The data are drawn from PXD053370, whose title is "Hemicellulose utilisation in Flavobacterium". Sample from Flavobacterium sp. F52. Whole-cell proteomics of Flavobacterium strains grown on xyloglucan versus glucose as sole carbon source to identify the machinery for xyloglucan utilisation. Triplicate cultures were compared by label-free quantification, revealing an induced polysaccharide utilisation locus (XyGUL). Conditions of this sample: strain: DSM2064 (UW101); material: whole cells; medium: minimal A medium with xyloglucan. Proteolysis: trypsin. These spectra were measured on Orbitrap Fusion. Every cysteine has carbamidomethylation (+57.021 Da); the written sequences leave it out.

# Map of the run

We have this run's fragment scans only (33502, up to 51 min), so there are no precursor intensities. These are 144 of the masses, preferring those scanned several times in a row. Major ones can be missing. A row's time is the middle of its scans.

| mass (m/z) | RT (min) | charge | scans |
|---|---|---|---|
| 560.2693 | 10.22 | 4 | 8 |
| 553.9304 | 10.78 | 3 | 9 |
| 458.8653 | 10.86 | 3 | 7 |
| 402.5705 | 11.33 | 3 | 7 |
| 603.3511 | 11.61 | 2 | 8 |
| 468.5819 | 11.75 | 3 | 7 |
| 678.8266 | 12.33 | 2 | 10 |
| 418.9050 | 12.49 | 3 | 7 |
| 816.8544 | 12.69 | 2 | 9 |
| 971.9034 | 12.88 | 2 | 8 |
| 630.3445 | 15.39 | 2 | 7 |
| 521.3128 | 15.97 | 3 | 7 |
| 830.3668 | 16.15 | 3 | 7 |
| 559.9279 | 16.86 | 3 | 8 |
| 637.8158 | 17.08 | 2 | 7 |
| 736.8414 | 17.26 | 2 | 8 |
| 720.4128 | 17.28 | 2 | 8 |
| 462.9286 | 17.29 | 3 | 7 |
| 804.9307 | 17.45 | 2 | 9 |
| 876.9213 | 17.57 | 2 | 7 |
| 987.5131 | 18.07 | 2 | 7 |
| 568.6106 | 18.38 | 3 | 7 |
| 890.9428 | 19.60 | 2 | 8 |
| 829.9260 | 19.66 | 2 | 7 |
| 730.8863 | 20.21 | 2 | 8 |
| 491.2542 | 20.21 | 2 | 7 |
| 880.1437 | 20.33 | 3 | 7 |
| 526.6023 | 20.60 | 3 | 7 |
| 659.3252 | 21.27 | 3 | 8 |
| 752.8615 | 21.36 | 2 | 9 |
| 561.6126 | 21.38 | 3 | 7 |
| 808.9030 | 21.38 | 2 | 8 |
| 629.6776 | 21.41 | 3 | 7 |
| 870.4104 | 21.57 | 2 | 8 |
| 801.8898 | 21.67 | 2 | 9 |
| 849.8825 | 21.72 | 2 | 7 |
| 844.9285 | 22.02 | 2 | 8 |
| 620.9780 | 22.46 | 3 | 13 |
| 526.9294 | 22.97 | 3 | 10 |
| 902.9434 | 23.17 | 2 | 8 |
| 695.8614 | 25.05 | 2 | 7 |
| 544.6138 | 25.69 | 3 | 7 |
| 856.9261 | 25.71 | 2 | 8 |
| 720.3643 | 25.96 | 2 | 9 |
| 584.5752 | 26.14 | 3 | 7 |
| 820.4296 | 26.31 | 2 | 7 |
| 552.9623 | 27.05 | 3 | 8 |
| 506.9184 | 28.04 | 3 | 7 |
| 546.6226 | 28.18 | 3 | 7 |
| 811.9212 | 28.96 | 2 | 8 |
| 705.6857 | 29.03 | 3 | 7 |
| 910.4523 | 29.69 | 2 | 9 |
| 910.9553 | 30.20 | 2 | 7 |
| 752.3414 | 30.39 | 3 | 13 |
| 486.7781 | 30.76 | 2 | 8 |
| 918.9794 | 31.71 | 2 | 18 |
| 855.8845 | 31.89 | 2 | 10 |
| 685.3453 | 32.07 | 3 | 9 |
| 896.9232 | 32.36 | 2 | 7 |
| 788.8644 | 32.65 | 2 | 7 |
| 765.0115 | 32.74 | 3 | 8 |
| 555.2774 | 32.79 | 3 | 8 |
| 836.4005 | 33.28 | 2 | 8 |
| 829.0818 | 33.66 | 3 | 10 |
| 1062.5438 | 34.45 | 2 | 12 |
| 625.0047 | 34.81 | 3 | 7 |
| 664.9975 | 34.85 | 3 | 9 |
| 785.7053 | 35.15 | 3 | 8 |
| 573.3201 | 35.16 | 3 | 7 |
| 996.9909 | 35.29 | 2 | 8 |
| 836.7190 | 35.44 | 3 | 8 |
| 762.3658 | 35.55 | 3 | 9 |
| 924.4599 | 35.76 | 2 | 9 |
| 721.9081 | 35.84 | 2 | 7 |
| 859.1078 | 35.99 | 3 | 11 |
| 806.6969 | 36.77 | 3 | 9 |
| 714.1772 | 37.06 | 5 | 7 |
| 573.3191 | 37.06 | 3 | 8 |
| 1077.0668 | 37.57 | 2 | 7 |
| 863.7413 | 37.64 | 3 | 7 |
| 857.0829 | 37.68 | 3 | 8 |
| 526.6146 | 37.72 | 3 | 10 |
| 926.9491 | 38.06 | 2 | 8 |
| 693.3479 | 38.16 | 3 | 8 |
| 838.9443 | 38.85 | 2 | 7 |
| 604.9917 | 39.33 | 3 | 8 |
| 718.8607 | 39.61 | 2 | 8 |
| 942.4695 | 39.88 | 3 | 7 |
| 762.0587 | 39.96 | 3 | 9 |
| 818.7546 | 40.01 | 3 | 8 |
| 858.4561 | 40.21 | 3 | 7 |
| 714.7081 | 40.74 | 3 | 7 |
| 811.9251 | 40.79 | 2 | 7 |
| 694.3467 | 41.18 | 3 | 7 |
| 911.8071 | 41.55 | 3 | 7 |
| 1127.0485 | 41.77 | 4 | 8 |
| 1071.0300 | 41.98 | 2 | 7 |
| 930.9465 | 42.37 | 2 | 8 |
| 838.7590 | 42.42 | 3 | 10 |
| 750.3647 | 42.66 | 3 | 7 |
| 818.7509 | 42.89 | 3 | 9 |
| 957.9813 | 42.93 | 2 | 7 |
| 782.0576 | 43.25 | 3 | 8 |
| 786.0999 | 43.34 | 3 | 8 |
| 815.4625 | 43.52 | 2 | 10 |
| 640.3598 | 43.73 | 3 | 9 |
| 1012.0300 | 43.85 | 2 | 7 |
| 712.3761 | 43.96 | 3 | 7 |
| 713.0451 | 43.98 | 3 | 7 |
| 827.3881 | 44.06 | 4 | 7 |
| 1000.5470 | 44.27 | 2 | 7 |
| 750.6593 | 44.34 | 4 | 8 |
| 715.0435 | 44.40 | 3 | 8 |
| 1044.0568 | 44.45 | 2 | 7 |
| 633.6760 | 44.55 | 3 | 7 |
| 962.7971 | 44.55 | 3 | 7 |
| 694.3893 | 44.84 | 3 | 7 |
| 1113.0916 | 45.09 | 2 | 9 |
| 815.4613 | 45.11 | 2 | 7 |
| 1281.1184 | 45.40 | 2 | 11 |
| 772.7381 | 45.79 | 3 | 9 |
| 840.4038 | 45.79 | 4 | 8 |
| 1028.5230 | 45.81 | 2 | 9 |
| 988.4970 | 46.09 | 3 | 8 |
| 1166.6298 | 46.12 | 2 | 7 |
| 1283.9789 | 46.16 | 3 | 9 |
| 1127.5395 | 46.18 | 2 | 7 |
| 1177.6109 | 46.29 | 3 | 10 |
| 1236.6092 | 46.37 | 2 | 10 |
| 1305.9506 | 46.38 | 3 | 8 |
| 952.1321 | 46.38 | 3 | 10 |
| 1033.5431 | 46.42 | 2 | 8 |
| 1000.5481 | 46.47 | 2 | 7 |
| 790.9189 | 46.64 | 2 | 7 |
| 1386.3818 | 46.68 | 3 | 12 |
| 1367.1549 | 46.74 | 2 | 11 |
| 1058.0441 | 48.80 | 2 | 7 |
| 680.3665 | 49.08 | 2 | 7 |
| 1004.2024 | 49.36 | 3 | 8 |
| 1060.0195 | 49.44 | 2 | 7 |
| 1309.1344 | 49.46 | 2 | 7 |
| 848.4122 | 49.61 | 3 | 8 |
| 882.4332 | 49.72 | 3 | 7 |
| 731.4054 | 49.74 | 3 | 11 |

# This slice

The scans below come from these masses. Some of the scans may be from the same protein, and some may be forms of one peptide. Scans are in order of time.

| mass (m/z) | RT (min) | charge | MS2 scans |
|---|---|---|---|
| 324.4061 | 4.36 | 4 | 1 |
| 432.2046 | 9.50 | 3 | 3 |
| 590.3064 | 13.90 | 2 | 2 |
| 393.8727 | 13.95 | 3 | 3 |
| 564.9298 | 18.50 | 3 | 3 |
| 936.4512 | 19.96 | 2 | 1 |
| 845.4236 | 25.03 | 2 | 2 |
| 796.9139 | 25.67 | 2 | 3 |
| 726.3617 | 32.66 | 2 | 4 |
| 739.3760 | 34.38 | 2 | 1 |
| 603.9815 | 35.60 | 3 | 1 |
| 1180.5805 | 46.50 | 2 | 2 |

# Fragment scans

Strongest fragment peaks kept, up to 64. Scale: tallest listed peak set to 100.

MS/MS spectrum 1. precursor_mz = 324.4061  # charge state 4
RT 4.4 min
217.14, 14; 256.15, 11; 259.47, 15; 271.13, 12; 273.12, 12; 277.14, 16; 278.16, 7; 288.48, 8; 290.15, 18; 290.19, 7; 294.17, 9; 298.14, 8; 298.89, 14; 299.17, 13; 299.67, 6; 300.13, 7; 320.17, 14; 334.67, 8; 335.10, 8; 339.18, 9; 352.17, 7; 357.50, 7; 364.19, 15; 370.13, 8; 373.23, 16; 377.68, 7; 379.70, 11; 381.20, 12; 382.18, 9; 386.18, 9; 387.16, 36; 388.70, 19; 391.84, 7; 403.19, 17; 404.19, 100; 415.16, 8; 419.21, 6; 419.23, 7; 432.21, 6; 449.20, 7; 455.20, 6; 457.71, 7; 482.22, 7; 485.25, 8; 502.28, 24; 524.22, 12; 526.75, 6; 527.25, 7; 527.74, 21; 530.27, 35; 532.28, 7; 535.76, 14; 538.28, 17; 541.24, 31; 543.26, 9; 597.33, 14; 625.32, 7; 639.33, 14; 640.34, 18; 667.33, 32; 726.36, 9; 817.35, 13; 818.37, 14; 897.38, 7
Proposed peptides:
1. SHRPFEHNDR: 99%
Peak identities:
271.13	y4++
273.12	y6+++
290.15	y2
357.50	y8+++
377.68	b6++
381.20	b3
386.18	y3-H2O
387.16	y3-NH3
403.19	y9+++
404.19	y3
449.20	y7-NH3++
457.71	y7++
524.22	y4-NH3
526.75	y8-H2O++
527.25	y8-NH3++
530.27	internal RPFE
535.76	y8++
538.28	internal HRPF
541.24	y4
625.32	b5
817.35	y6
897.38	y7-NH3

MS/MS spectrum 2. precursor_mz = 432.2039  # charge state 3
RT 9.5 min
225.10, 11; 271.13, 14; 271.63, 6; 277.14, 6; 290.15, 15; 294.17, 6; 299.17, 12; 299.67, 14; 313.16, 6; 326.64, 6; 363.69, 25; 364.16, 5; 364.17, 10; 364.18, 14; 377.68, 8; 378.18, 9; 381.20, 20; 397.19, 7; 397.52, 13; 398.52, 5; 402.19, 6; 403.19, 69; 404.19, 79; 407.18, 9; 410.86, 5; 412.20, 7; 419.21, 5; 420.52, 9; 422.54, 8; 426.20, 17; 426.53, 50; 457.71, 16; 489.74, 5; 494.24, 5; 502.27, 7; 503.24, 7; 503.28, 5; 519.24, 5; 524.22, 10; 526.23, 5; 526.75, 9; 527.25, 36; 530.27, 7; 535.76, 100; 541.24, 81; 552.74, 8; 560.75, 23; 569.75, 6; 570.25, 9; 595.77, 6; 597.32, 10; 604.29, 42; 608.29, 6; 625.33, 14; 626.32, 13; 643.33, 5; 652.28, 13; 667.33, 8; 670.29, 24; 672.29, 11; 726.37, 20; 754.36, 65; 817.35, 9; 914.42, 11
The same neutral mass as scan 1, in a different charge state, but 5 min later. Shared peaks include that scan's y2, y3, y4, y4++, y6, y7++, y8++ and y9+++.
Proposed peptides:
1. SHRPFEHNDR: 99%
Peak identities:
225.10	b2
271.13	y4++
290.15	y2
313.16	b5++
326.64	y5-H2O++
364.17	b3-NH3
377.68	b6++
381.20	b3
403.19	y9+++
404.19	y3
426.20	parent-H2O+++
426.53	parent-NH3+++
457.71	y7++
503.24	b8++
524.22	y4-NH3
526.75	y8-H2O++
527.25	y8-NH3++
530.27	internal RPFE
535.76	y8++
541.24	y4
560.75	b9++
595.77	y9-NH3++
604.29	y9++
608.29	b5-NH3
625.33	b5
652.28	y5-H2O
670.29	y5
726.37	a6
754.36	b6
817.35	y6
914.42	y7

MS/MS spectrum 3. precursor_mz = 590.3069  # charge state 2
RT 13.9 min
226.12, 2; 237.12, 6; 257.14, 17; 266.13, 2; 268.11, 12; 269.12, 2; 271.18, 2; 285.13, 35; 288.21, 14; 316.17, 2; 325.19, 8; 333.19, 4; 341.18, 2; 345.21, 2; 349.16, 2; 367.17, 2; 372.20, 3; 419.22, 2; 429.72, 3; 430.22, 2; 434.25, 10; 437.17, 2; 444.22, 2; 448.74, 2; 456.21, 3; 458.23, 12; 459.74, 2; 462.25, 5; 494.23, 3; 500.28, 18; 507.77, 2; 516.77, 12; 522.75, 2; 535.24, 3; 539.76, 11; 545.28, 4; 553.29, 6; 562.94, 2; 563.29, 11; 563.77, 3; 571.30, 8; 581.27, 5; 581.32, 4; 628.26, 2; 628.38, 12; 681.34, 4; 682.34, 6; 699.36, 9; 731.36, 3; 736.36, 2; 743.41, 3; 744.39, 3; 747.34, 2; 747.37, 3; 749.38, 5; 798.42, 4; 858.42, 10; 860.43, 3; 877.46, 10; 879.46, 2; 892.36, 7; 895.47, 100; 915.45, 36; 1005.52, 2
Proposed peptides:
1. FHPVQHTWK: 99%
Peak identities:
257.14	a2
285.13	b2
333.19	y2
349.16	internal QHT-H2O
367.17	internal QHT
507.77	y8-H2O++
516.77	y8++
553.29	y4-H2O
563.29	internal PVQHT
571.30	y4
681.34	y5-H2O
682.34	y5-NH3
699.36	y5
798.42	y6
877.46	y7-H2O
895.47	y7

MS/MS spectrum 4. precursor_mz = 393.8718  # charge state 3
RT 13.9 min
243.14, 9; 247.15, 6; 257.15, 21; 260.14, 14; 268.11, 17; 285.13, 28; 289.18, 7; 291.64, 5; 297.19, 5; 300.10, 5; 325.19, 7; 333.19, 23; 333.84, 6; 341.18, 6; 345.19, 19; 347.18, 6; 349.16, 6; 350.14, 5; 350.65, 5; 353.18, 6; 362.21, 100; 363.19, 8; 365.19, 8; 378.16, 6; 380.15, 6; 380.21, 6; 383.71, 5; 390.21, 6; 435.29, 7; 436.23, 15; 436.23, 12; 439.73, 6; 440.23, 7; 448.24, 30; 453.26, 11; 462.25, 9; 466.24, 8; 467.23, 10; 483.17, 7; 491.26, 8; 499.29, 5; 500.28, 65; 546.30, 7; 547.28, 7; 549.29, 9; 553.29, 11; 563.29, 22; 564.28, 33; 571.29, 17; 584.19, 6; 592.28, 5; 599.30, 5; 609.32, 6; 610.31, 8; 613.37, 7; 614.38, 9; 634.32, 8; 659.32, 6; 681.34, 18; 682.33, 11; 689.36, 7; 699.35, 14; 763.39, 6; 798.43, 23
The same neutral mass as scan 3, in a different charge state and at about the same time. Shared peaks include scan 3's b2, y2, y4, y5 and y6.
Proposed peptides:
1. FHPVQHTWK: 99%
Peak identities:
285.13	b2
325.19	internal PVQ
333.19	y2
341.18	y5-H2O++
365.19	internal VQH
439.73	y7-NH3++
448.24	y7++
462.25	internal HPVQ
553.29	y4-H2O
563.29	internal PVQHT
571.29	y4
592.28	b5-NH3
609.32	b5
681.34	y5-H2O
682.33	y5-NH3
699.35	y5
798.43	y6

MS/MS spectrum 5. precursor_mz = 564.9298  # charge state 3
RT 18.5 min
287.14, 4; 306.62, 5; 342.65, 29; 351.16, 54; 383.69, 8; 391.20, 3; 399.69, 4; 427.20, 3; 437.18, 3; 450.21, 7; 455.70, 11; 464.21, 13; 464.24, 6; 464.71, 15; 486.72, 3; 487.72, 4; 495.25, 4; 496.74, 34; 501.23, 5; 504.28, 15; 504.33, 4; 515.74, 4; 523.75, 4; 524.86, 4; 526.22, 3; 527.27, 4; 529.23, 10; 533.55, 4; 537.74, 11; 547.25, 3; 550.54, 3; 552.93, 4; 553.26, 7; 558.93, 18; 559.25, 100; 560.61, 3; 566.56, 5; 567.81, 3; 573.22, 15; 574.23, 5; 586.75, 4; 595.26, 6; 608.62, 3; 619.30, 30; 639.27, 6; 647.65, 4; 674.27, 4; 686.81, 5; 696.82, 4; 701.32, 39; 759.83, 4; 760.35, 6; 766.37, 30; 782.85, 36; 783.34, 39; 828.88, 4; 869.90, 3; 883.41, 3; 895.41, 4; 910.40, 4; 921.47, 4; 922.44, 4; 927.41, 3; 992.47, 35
Proposed peptides:
1. KGDREDPEFDSLER: 99%
Peak identities:
287.14	y2-NH3
342.65	b6-NH3++
351.16	b6++
383.69	y6++
399.69	b7++
455.70	b8-NH3++
464.21	b8++
464.71	b8++ M+1
496.74	y8++
504.28	y4
529.23	b9-NH3++
537.74	b9++
558.93	parent-H2O+++
559.25	parent-NH3+++
586.75	b10-NH3++
595.26	b10++
619.30	y5
696.82	y11++
701.32	b6
759.83	b13++
766.37	y6
782.85	y13++
783.34	y13++ M+1
895.41	y7
927.41	b8
992.47	y8

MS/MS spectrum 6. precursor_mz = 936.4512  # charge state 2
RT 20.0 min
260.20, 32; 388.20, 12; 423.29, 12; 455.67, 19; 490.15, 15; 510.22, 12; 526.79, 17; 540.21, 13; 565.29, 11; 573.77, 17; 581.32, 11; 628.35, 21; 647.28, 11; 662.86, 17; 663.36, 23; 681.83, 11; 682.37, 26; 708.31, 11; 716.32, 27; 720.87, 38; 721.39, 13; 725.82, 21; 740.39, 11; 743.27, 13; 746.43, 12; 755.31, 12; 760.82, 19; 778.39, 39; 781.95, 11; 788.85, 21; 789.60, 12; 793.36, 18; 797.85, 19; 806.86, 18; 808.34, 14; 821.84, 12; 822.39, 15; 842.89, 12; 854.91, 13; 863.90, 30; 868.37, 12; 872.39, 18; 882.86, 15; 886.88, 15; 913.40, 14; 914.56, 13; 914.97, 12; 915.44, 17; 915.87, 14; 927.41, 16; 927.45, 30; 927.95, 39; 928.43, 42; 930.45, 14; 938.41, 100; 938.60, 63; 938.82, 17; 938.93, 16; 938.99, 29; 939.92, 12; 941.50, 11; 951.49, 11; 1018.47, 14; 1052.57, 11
Proposed peptides:
1. TTDDDRLNSTATGTYIK: 90%
Peak identities:
260.20	y2
581.32	y5
662.86	y12++
663.36	y12++ M+1
682.37	y6
716.32	b14-H2O++
797.85	b15-H2O++
806.86	b15++
913.40	b8-H2O
927.45	parent-H2O++
927.95	parent-NH3++
941.50	y9

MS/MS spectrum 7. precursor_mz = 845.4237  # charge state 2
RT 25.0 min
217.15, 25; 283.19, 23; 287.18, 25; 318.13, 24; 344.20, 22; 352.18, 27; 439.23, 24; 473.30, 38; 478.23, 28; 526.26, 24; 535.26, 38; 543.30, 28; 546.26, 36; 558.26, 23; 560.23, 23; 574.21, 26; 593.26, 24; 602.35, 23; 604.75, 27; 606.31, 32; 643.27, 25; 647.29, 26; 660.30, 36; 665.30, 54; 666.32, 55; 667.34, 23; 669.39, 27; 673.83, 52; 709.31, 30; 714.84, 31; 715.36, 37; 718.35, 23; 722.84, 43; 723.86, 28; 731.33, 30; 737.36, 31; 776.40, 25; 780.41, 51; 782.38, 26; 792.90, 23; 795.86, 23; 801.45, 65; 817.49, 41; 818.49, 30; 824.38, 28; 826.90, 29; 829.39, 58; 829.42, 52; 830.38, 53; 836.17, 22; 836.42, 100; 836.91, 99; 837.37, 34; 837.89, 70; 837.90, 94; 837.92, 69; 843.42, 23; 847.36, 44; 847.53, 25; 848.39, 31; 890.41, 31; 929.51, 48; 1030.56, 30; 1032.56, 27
Proposed peptides:
1. MLVSDNTQAQEIVNK: 99%
Peak identities:
344.20	b3
473.30	y4
546.26	b5
602.35	y5
643.27	b6-NH3
660.30	b6
673.83	y12++
714.84	y13-NH3++
801.45	y7
836.42	parent-H2O++
836.91	parent-NH3++
929.51	y8
1030.56	y9

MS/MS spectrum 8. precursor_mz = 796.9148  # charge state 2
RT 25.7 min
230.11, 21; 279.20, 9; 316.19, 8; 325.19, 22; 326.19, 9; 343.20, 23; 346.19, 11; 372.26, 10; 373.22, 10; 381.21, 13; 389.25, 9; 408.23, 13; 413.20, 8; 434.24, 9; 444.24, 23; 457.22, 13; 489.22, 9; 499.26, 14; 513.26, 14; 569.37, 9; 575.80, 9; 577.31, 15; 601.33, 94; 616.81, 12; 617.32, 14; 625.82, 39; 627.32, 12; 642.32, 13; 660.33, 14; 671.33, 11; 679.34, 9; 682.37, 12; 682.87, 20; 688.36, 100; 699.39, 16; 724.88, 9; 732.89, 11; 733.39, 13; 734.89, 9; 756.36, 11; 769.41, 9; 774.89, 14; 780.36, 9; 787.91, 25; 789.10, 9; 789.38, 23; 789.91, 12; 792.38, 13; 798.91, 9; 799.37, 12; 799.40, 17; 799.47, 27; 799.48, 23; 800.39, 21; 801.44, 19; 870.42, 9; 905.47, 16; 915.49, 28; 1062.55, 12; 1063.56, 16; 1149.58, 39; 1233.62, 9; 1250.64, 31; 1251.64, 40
Proposed peptides:
1. GATITSFNISPDNKK: 99%
Peak identities:
230.11	b3
316.19	internal TIT
325.19	b4-H2O
343.20	b4
389.25	y3
413.20	internal ISPD
444.24	b5
513.26	b6-H2O
601.33	y5
616.81	y11-H2O++
625.82	y11++
660.33	b7-H2O
671.33	y6-NH3
682.37	y12++
688.36	y6
732.89	y13++
733.39	y13++ M+1
787.91	parent-H2O++
792.38	b8
801.44	y7
905.47	b9
915.49	y8
1062.55	y9
1063.56	y9 M+1
1149.58	y10
1233.62	y11-NH3
1250.64	y11
1251.64	y11 M+1

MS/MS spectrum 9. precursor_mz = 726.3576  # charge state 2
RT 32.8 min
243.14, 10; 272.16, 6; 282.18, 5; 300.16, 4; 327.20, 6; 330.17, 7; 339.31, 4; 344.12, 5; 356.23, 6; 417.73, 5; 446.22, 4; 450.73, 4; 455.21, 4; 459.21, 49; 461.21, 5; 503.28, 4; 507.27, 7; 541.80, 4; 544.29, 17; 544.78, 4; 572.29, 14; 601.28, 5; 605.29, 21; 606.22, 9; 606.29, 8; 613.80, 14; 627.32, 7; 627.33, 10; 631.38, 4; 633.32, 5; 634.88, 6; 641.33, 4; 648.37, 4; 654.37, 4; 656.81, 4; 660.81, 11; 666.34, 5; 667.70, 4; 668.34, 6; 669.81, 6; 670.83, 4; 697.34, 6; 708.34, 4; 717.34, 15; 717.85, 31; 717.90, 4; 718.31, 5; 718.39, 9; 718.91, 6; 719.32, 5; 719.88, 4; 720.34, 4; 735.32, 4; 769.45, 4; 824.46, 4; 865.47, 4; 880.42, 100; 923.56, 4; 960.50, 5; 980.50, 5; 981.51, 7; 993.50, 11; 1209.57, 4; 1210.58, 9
Proposed peptides:
1. LETDIPDMFDKK: 90%
Peak identities:
243.14	b2
459.21	b4
544.29	a5
572.29	b5
605.29	y10++
606.22	internal PDMFD
660.81	y11-H2O++
668.34	y5
669.81	y11++
717.34	parent-H2O++
717.85	parent-NH3++
880.42	y7
993.50	y8
1209.57	y10

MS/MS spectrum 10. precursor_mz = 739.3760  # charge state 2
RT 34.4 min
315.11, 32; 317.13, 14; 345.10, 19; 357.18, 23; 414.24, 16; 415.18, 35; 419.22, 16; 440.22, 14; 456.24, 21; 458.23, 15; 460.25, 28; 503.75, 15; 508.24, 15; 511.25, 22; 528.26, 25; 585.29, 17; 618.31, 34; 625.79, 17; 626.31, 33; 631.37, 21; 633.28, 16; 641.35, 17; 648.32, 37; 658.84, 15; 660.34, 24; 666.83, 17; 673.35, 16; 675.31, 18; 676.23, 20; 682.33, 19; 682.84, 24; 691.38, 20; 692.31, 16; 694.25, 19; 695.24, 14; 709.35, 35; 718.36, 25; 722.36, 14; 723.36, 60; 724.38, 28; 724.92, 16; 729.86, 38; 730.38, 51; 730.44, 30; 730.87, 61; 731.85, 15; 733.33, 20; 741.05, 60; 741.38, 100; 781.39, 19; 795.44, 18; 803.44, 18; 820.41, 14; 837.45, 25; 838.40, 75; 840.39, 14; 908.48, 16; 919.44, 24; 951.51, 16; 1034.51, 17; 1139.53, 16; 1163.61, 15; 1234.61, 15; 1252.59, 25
Proposed peptides: not identified

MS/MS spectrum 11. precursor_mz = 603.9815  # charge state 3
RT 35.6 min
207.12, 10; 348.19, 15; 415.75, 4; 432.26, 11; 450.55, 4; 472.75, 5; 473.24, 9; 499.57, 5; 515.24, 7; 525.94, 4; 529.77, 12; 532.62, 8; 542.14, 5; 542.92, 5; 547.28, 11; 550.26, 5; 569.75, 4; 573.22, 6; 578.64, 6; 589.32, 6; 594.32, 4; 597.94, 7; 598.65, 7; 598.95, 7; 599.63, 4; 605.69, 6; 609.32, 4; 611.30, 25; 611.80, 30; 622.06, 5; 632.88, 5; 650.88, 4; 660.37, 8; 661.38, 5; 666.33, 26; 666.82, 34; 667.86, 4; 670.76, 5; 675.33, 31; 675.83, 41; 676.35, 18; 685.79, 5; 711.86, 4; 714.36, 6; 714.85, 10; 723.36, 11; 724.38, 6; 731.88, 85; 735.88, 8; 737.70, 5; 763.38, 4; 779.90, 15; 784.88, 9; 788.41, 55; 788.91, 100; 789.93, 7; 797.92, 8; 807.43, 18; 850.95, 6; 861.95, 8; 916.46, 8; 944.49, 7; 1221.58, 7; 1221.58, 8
Proposed peptides:
1. SFLLQYNHFLDEKR: 99%
Peak identities:
207.12	a2
348.19	b3
432.26	y3
472.75	y7++
525.94	y12+++
529.77	y8++
547.28	y4
589.32	b5
611.30	y9++
611.80	y9++ M+1
660.37	y5
666.33	y10-H2O++
666.82	y10-NH3++
675.33	y10++
675.83	y10++ M+1
723.36	y11-NH3++
731.88	y11++
779.90	y12-NH3++
788.41	y12++
788.91	y12++ M+1
807.43	y6
861.95	y13++
944.49	y7
1221.58	y9

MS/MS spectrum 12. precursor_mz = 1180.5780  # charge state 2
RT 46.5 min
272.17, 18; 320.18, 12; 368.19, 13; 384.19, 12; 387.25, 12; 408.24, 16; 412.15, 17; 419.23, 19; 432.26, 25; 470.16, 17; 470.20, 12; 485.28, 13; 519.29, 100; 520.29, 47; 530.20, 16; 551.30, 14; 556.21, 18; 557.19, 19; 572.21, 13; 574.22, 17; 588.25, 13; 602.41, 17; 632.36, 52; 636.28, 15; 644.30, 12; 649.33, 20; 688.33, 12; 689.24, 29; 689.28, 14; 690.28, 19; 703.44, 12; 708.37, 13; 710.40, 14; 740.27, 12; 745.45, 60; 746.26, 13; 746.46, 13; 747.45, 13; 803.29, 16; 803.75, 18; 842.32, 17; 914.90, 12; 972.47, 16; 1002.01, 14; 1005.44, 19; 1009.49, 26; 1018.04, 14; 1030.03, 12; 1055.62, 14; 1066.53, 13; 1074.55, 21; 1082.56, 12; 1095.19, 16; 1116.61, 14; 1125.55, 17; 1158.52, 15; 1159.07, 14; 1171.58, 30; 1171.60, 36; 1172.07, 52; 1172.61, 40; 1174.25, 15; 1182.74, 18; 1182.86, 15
Proposed peptides:
1. GGGGNSGSN(+0.98)GGGPSLMDVILLSSLGR: 65%
Peak identities:
412.15	b6-H2O
432.26	y4
470.16	b7-NH3
519.29	y5
556.21	b8-H2O
557.19	b8-NH3
574.22	b8
632.36	y6
689.24	b9
745.45	y7
746.26	b10
803.29	b11
1009.49	y21++
1066.53	y22++
1171.58	parent-H2O++
1172.07	parent-NH3++

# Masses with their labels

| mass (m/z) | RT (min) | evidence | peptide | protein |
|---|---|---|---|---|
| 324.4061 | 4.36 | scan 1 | SHRPFEHNDR | - |
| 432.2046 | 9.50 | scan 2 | SHRPFEHNDR | - |
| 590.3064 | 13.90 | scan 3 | FHPVQHTWK | Peptidase M23B (A0A444W0J6) |
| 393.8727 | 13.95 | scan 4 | FHPVQHTWK | Peptidase M23B (A0A444W0J6) |
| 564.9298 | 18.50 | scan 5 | KGDREDPEFDSLER | - |
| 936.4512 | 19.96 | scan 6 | TTDDDRLNSTATGTYIK | - |
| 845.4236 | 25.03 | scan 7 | MLVSDNTQAQEIVNK | - |
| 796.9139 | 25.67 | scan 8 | GATITSFNISPDNKK | - |
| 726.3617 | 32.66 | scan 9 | LETDIPDMFDKK | - |
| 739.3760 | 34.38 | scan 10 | no label | - |
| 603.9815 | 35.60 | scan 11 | SFLLQYNHFLDEKR | - |
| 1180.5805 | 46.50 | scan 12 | GGGGNSGSN(+0.98)GGGPSLMDVILLSSLGR (uncertain) | - |